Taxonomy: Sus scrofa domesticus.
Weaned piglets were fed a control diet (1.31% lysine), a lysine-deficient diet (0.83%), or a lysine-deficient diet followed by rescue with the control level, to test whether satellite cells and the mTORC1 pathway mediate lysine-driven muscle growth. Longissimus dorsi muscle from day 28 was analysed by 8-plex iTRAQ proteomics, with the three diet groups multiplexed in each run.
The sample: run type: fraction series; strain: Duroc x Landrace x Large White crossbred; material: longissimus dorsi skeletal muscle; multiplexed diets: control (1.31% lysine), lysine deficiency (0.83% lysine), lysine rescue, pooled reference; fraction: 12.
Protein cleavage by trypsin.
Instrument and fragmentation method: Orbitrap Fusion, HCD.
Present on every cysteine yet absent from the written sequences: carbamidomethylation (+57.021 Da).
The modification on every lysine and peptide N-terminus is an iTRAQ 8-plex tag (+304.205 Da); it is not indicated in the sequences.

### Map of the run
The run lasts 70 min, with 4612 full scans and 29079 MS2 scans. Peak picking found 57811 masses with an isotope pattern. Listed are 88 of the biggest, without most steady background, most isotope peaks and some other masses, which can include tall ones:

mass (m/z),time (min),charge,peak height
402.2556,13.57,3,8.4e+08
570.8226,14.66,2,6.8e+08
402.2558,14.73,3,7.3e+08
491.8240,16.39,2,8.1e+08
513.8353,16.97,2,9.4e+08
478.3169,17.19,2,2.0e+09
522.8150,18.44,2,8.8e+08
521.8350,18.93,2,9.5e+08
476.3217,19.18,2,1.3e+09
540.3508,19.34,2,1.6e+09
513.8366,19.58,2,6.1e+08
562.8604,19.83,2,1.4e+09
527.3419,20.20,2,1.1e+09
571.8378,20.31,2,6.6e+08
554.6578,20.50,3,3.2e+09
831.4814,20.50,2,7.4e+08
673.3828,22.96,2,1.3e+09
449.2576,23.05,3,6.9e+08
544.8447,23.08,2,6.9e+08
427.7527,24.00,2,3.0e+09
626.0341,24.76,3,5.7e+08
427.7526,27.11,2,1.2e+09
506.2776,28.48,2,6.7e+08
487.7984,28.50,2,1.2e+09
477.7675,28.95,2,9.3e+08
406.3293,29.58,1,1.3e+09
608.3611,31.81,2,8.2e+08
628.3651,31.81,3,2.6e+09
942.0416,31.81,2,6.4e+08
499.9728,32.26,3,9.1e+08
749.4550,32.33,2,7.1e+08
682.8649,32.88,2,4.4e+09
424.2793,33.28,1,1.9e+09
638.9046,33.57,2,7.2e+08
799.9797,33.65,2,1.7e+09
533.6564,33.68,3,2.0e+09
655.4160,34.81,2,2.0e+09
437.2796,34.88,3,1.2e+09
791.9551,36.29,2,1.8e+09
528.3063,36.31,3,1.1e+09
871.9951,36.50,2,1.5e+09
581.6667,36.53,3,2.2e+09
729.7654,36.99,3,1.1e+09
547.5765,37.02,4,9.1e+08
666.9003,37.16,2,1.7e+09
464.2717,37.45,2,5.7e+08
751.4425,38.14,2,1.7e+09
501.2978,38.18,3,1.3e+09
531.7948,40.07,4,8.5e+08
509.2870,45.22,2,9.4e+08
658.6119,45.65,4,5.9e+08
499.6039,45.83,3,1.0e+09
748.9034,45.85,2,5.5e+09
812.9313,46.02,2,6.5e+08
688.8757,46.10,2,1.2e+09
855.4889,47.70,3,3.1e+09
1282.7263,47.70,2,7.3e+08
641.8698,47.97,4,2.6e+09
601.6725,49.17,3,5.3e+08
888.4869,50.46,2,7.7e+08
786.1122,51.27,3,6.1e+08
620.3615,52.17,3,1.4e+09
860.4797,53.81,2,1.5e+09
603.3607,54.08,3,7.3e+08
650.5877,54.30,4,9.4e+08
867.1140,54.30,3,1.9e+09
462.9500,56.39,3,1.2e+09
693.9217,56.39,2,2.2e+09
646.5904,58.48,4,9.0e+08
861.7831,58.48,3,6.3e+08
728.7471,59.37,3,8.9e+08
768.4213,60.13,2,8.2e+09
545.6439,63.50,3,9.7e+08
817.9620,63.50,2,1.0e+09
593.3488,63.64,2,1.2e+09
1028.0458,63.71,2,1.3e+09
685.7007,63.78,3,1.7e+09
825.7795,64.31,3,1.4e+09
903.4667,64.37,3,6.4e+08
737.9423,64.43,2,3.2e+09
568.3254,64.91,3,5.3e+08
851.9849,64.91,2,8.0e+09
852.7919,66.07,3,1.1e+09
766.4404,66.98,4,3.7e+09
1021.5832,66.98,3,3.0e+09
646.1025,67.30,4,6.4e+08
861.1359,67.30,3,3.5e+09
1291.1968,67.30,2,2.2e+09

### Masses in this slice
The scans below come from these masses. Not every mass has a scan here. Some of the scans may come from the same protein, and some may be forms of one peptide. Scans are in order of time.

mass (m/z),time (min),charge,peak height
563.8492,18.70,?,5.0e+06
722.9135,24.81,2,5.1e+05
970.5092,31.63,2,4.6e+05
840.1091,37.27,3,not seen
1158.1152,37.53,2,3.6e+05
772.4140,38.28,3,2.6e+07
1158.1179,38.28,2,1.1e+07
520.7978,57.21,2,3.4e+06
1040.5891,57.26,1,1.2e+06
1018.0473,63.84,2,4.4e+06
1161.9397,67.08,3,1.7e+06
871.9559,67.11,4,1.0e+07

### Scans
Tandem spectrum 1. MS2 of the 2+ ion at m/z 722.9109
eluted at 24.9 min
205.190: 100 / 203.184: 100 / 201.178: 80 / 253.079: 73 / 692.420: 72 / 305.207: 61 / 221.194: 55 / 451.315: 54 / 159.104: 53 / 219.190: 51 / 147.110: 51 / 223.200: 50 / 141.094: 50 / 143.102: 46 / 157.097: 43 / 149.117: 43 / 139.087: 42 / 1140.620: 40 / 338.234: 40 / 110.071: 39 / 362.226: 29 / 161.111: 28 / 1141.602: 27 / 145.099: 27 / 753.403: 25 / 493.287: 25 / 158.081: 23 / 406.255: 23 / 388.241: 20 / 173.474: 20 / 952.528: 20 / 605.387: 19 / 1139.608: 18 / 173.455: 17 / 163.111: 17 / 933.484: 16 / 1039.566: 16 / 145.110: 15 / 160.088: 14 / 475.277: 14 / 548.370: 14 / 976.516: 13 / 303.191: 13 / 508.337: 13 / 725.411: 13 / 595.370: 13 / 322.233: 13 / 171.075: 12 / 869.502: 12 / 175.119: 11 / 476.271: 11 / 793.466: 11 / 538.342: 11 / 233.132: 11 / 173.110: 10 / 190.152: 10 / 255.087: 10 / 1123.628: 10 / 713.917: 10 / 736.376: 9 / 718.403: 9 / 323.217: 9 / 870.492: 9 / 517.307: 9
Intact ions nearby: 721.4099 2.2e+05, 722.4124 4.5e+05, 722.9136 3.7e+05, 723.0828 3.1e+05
Matches:
1. TSPYPGSK (prob. 0.99)
From: ADP-ribose pyrophosphatase, mitochondrial (A0A4X1U753)
Fragment annotation: y(4) = 692.42, y(1) = 451.32, b(4) = 753.40, b(2) = 493.29, b(1) = 406.26, y(6) = 952.53, y(7) = 1039.57, b(2)-H2O = 475.28, b(7)-H2O = 976.52, a(4) = 725.41, y(3) = 595.37, y(2) = 538.34, prec-H2O 2+ = 713.92

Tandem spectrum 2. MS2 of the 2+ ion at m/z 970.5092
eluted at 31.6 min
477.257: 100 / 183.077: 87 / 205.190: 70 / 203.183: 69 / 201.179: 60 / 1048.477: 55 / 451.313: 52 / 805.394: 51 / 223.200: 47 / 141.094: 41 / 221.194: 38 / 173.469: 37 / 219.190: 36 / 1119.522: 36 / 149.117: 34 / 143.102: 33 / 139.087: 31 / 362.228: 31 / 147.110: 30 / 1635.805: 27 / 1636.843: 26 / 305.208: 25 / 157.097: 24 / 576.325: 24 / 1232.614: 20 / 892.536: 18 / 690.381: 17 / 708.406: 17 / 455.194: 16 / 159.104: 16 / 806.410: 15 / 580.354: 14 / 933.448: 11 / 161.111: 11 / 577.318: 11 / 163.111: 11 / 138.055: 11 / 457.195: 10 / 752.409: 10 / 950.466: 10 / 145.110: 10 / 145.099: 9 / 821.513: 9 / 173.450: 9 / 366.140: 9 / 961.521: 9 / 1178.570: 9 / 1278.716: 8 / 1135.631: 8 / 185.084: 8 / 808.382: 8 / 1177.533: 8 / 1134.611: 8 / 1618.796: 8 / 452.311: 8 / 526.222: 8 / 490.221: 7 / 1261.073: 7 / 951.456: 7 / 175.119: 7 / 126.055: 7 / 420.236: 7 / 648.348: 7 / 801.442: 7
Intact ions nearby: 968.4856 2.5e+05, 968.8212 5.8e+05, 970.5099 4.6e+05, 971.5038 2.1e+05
Matches:
1. GDVNDQDAIQEK (prob. 0.99)
From: Myotilin (A0A8D1UUJ1)
Fragment annotation: b(2) = 477.26, b(7) = 1048.48, y(1) = 451.31, b(5) = 805.39, b(8) = 1119.52, b(1) = 362.23, intact tag = 305.21, b(3) = 576.33, b(9) = 1232.61, y(5) = 892.54, b(4) = 690.38, y(3) = 708.41, y(2) = 580.35, b(6) = 933.45, y(4) = 821.51, prec-H2O 2+ = 961.52, y(7) = 1135.63

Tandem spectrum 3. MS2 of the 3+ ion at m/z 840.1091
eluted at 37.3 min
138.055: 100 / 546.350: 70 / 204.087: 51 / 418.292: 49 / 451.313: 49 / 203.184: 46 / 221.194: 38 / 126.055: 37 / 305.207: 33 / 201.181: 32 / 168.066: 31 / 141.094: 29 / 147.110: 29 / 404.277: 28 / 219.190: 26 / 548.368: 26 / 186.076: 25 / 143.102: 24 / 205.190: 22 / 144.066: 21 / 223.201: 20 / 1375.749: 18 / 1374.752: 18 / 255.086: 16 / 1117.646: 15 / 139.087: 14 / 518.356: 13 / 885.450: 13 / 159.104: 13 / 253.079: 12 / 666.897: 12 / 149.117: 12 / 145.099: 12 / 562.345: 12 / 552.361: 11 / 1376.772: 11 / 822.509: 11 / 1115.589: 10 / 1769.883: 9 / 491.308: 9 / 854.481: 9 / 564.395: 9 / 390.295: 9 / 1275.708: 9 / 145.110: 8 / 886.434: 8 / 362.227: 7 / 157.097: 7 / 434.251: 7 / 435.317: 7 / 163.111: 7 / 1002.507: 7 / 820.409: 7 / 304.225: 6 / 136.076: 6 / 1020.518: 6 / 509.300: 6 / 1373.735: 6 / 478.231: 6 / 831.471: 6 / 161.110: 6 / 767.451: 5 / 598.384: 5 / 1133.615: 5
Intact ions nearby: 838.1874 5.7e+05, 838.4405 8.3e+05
Matches: no peptide assigned

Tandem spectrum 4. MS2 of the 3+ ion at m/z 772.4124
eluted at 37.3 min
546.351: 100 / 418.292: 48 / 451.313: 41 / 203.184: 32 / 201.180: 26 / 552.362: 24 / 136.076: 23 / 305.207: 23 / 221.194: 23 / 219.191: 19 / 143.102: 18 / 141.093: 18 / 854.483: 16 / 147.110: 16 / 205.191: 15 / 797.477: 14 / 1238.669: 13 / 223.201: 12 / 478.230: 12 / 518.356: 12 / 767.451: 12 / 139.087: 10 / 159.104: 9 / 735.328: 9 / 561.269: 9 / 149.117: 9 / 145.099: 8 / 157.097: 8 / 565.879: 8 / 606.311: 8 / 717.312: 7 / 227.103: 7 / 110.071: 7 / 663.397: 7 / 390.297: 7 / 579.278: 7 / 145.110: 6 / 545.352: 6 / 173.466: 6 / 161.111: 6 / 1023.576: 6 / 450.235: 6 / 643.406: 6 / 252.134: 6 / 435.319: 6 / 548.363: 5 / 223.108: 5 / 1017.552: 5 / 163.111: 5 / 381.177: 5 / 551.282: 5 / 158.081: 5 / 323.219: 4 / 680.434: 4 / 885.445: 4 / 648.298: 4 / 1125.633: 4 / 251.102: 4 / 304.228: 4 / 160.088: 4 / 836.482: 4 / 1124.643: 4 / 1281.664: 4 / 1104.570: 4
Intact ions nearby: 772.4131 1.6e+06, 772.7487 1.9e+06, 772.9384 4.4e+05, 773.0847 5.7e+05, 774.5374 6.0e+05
Matches:
1. LQPPGPETSSYSSQTK (prob. 0.99)
From: Myotilin (A0A8D1UUJ1)
Fragment annotation: b(2) = 546.35, b(1) = 418.29, y(1) = 451.31, y(2) = 552.36, immonium Y = 136.08, y(5) = 854.48, b(5) = 797.48, int PPGPE = 478.23, a(2) = 518.36, y(4) = 767.45, int PE = 227.10, y(3)-NH3 = 663.40, a(1) = 390.30, int PPGPET = 579.28, b(7) = 1023.58, b(3) = 643.41, int PPG = 252.13, int SY-CO = 223.11, y(6) = 1017.55, int PGPE = 381.18, y(3) = 680.43, y(14) 2+ = 885.45, int SY = 251.10, y(5)-H2O = 836.48, b(8) = 1124.64, b(10)-NH3 = 1281.66, y(7) = 1104.57

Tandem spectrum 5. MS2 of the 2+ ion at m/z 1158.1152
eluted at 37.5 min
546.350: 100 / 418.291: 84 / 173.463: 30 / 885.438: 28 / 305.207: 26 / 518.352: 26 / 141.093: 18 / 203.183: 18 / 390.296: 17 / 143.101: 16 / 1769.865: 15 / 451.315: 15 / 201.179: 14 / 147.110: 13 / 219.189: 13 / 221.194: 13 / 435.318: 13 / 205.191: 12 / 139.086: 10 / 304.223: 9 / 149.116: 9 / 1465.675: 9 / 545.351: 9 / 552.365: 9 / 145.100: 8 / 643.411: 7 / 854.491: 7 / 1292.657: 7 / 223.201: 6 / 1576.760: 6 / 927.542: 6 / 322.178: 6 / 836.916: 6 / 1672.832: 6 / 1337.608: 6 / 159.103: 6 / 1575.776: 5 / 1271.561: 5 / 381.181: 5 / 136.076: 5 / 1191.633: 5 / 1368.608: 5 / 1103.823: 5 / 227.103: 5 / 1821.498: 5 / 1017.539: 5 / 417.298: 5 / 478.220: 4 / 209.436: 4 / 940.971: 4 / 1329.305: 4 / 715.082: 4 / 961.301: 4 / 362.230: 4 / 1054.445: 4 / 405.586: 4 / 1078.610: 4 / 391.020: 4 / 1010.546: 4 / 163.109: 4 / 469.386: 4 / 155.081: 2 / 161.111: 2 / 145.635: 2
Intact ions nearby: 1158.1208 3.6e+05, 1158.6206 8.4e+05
The same neutral mass as scan 4, at another charge and at about the same time. The peaks in common include that scan's b(1), b(2), b(3), y(1), y(2), y(5), y(6) and y(14) 2+.
Matches:
1. LQPPGPETSSYSSQTK (prob. 0.99)
From: Myotilin (A0A8D1UUJ1)
Fragment annotation: b(2) = 546.35, b(1) = 418.29, y(14) 2+ = 885.44, a(2) = 518.35, a(1) = 390.30, y(14) = 1769.87, y(1) = 451.32, y(2) = 552.37, b(3) = 643.41, y(5) = 854.49, y(9) = 1292.66, y(13) 2+ = 836.92, y(13) = 1672.83, y(12) = 1575.78, immonium Y = 136.08, y(8) = 1191.63, int PE = 227.10, y(6) = 1017.54, y(15)-NH3 2+ = 940.97, int PG = 155.08

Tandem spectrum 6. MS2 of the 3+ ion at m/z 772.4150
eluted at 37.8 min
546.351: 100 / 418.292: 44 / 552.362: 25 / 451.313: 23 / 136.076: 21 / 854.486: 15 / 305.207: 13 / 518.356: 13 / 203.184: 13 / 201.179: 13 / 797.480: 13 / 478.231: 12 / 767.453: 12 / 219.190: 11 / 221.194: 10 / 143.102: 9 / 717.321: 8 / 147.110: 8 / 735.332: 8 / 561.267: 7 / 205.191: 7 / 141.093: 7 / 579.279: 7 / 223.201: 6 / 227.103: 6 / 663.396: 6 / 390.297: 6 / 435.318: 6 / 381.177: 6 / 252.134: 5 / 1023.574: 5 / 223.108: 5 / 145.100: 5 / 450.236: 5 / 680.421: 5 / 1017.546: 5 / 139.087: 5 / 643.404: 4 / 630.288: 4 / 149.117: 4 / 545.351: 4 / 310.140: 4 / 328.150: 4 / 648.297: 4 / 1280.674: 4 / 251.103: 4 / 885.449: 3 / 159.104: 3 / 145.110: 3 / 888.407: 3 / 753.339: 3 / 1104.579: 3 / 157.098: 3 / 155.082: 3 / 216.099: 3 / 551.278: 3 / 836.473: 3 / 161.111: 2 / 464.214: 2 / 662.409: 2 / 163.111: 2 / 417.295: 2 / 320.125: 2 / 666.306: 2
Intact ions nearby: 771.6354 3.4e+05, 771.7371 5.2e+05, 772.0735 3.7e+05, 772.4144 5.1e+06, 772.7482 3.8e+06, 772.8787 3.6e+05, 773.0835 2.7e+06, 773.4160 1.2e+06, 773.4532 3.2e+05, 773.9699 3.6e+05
Same neutral mass as scan 5, at another charge and at about the same time. Shared peaks include scan 5's b(1), b(2), b(3), y(1), y(2), y(5), y(6) and y(14) 2+.
Matches:
1. LQPPGPETSSYSSQTK (prob. 0.99)
From: Myotilin (A0A8D1UUJ1)
Fragment annotation: b(2) = 546.35, b(1) = 418.29, y(2) = 552.36, y(1) = 451.31, immonium Y = 136.08, y(5) = 854.49, a(2) = 518.36, b(5) = 797.48, int PPGPE = 478.23, y(4) = 767.45, int PPGPET = 579.28, int PE = 227.10, y(3)-NH3 = 663.40, a(1) = 390.30, int PGPE = 381.18, int PPG = 252.13, b(7) = 1023.57, int SY-CO = 223.11, y(3) = 680.42, y(6) = 1017.55, b(3) = 643.40, int PET-H2O = 310.14, int PET = 328.15, b(10)-H2O = 1280.67, int SY = 251.10, y(14) 2+ = 885.45, y(7) = 1104.58, int PG = 155.08, int SQ = 216.10, y(5)-H2O = 836.47, y(3)-H2O = 662.41

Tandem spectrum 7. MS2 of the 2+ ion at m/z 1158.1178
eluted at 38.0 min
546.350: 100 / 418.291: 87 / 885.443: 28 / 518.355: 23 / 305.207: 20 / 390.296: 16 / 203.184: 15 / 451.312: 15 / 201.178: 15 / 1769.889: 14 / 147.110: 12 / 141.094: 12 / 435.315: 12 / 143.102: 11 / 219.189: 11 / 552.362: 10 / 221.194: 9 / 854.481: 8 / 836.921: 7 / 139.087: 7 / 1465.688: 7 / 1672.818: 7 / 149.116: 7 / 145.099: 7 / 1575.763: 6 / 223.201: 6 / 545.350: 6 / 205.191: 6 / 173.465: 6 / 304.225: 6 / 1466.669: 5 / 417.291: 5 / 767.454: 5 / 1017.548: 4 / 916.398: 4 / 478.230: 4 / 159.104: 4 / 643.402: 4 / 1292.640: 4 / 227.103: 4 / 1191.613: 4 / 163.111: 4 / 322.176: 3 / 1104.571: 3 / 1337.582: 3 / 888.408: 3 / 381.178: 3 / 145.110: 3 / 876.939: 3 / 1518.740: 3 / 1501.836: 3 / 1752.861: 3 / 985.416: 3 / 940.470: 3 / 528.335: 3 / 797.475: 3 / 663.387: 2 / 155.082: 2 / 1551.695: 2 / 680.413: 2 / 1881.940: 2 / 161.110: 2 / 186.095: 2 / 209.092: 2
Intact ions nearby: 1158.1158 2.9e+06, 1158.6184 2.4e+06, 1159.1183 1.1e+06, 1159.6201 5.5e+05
Same neutral mass as scan 6, at another charge and at about the same time. Recurring here: scan 6's y(1), y(2), y(3), y(4), y(5), y(6), y(7) and y(14) 2+.
Matches:
1. LQPPGPETSSYSSQTK (prob. 0.99)
From: Myotilin (A0A8D1UUJ1)
Fragment annotation: b(2) = 546.35, b(1) = 418.29, y(14) 2+ = 885.44, a(2) = 518.36, a(1) = 390.30, y(1) = 451.31, y(14) = 1769.89, y(2) = 552.36, y(5) = 854.48, y(13) 2+ = 836.92, y(13) = 1672.82, y(12) = 1575.76, y(4) = 767.45, y(6) = 1017.55, b(3) = 643.40, y(9) = 1292.64, int PE = 227.10, y(8) = 1191.61, y(7) = 1104.57, y(14)-NH3 2+ = 876.94, y(11) = 1518.74, y(14)-NH3 = 1752.86, y(15)-H2O 2+ = 940.47, b(2)-H2O = 528.34, b(5) = 797.48, y(3)-NH3 = 663.39, int PG = 155.08, y(3) = 680.41, int PE-H2O = 209.09

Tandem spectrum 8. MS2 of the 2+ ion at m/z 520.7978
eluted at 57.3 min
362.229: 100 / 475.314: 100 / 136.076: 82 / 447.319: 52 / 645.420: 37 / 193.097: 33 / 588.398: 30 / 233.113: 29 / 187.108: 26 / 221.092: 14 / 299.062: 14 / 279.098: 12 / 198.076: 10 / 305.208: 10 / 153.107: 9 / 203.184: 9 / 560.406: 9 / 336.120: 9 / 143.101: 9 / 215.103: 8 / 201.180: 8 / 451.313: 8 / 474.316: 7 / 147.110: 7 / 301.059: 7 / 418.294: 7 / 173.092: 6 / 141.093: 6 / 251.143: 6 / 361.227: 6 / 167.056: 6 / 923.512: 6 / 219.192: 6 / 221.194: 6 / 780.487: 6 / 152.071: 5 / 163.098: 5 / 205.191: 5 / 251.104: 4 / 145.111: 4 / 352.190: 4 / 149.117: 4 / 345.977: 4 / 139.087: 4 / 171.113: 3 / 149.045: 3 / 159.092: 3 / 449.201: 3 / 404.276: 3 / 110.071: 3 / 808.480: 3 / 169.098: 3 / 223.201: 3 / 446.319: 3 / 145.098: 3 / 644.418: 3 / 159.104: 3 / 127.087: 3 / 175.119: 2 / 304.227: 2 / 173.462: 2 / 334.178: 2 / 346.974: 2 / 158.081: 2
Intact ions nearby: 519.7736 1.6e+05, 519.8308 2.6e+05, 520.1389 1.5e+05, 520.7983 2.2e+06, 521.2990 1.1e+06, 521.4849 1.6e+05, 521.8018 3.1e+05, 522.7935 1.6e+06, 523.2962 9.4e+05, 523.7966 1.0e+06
Matches:
1. GIIGYDV (prob. 0.90)
From: ATP synthase F(0) complex subunit g, mitochondrial (A0A8D0XPE9)
Fragment annotation: b(1) = 362.23, b(2) = 475.31, immonium Y = 136.08, a(2) = 447.32, b(4) = 645.42, int GY-CO = 193.10, b(3) = 588.40, y(2) = 233.11, int GY = 221.09, int YD = 279.10, intact tag = 305.21, a(3) = 560.41, int GYD = 336.12, y(2)-H2O = 215.10, b(6) = 923.51, a(5) = 780.49, int YD-CO = 251.10, int IG = 171.11, int IGYD = 449.20, b(5) = 808.48

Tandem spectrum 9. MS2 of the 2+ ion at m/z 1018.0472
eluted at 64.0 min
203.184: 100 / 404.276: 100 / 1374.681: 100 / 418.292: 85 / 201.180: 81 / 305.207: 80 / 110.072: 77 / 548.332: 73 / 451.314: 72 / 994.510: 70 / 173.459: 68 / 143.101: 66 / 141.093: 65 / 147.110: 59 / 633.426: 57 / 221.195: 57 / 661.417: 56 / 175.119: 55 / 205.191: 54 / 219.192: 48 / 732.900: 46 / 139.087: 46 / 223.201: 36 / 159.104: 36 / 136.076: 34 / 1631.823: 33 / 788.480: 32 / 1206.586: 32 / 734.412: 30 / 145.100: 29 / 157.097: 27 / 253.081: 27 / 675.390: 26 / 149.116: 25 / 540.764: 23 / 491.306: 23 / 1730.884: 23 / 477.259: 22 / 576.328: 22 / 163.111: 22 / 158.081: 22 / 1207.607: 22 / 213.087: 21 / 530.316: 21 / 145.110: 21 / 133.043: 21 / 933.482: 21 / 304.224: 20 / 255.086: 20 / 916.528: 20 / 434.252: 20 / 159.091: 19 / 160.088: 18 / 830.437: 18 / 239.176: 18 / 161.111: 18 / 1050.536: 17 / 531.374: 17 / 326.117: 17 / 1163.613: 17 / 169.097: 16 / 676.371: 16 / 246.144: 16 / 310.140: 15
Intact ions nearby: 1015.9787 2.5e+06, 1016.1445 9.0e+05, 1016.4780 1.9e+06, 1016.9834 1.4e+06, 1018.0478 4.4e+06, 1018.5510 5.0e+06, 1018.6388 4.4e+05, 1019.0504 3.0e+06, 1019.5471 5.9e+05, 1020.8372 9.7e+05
Matches:
1. VSGLPAPDVSWYLNGR (prob. 0.80)
From: Myotilin (A0A8D1UUJ1), if the peptide is right
Fragment annotation: b(1) = 404.28, y(12) = 1374.68, b(3) = 548.33, y(8) = 994.51, a(4) = 633.43, b(4) = 661.42, y(1) = 175.12, immonium Y = 136.08, y(15) = 1631.82, y(10) = 1206.59, b(2) = 491.31, b(3)-H2O = 530.32, immonium W = 159.09

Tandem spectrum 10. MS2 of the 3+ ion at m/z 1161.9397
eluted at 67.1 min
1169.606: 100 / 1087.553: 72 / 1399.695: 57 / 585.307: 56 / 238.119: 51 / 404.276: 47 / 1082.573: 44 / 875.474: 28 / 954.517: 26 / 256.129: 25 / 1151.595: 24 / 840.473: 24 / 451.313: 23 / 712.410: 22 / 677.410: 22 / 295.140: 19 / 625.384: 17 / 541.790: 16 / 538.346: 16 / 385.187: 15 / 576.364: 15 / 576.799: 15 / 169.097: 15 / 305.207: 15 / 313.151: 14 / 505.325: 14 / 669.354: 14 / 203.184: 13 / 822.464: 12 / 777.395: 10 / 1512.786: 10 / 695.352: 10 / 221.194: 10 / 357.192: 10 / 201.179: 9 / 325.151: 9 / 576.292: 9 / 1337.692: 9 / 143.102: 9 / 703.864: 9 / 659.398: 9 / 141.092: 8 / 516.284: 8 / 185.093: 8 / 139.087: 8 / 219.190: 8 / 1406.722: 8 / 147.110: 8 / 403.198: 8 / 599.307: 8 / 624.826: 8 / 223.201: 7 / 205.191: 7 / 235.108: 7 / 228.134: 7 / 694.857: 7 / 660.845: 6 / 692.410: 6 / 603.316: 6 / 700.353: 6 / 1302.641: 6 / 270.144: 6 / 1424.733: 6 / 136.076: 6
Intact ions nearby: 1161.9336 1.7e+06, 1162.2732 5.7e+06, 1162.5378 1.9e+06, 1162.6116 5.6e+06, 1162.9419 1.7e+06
Matches:
1. VTATYNQSPASFLSSILPSQPDYSSSK (prob. 0.99)
From: Myotilin (A0A8D1UUJ1)
Fragment annotation: b(8) = 1169.61, y(7) = 1087.55, y(10) = 1399.70, int SPA-H2O = 238.12, b(1) = 404.28, b(7) = 1082.57, y(5) = 875.47, b(6) = 954.52, int SPA = 256.13, b(8)-H2O = 1151.60, b(5) = 840.47, y(1) = 451.31, y(4) = 712.41, b(4) = 677.41, int QSP-H2O = 295.14, y(3) = 625.38, y(2) = 538.35, b(3) = 576.36, int PA = 169.10, int QSP = 313.15, b(2) = 505.33, b(5)-H2O = 822.46, y(11) = 1512.79, b(10) = 1337.69, b(4)-H2O = 659.40, int SP = 185.09, b(11)-H2O = 1406.72, int PASF = 403.20, y(8)-H2O 2+ = 599.31, int SF = 235.11, y(10) 2+ = 700.35, y(9) = 1302.64, b(11) = 1424.73, immonium Y = 136.08

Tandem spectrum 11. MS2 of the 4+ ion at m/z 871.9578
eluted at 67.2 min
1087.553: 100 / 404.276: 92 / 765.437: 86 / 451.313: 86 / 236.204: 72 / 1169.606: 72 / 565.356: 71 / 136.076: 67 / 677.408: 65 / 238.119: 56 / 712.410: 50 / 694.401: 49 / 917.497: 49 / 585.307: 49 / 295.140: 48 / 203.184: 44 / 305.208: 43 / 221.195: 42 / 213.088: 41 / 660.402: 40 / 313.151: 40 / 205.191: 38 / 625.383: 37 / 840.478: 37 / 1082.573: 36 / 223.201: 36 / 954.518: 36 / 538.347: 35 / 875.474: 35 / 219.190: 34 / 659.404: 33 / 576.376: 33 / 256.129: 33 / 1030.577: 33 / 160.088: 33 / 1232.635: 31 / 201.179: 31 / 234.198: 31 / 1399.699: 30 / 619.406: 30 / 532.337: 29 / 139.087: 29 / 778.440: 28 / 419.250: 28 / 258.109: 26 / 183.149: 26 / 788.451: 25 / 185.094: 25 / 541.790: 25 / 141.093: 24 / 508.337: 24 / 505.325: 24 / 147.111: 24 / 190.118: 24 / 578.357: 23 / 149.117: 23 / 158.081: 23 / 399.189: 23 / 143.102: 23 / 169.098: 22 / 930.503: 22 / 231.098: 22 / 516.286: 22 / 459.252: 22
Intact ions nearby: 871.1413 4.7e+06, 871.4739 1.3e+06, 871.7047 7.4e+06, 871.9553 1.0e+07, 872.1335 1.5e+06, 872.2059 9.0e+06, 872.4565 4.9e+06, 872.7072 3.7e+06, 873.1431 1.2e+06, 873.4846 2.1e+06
Matches:
1. VTATYNQSPASFLSSILPSQPDYSSSK via the M+1 peak (prob. 0.99)
From: Myotilin (A0A8D1UUJ1)
Fragment annotation: y(7) = 1087.55, b(1) = 404.28, y(1) = 451.31, b(8) = 1169.61, immonium Y = 136.08, b(4) = 677.41, int SPA-H2O = 238.12, y(4) = 712.41, y(4)-H2O = 694.40, int QSP-H2O = 295.14, b(4)-H2O iso1 = 660.40, int QSP = 313.15, y(3) = 625.38, b(5) = 840.48, b(7) = 1082.57, b(6) = 954.52, y(2) = 538.35, y(5) = 875.47, b(4)-H2O = 659.40, int SPA = 256.13, y(10) = 1399.70, b(2) = 505.33

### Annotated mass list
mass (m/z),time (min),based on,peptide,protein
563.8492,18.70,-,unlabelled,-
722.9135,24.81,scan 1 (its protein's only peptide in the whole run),TSPYPGSK,"ADP-ribose pyrophosphatase, mitochondrial (A0A4X1U753) (rests on one peptide)"
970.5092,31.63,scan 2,GDVNDQDAIQEK,Myotilin (A0A8D1UUJ1)
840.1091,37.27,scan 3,unlabelled,-
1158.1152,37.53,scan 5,LQPPGPETSSYSSQTK,Myotilin (A0A8D1UUJ1)
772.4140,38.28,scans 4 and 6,LQPPGPETSSYSSQTK,Myotilin (A0A8D1UUJ1)
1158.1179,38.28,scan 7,LQPPGPETSSYSSQTK,Myotilin (A0A8D1UUJ1)
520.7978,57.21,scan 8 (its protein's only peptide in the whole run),GIIGYDV,"ATP synthase F(0) complex subunit g, mitochondrial (A0A8D0XPE9) (rests on one peptide)"
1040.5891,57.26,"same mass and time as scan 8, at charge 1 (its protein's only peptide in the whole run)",GIIGYDV,"ATP synthase F(0) complex subunit g, mitochondrial (A0A8D0XPE9) (rests on one peptide)"
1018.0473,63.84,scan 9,VSGLPAPDVSWYLNGR (uncertain),"Myotilin (A0A8D1UUJ1), if the peptide is right"
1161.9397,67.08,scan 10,VTATYNQSPASFLSSILPSQPDYSSSK,Myotilin (A0A8D1UUJ1)
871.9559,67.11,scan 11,VTATYNQSPASFLSSILPSQPDYSSSK via the M+1 peak,Myotilin (A0A8D1UUJ1)

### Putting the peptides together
- Scans 2, 4, 5, 6, 7, 10 and 11: 3 peptides of Myotilin (A0A8D1UUJ1). These scans cover residues 158-173, 222-248 and 373-384 of its 636 residues. Scan 9 may belong here too.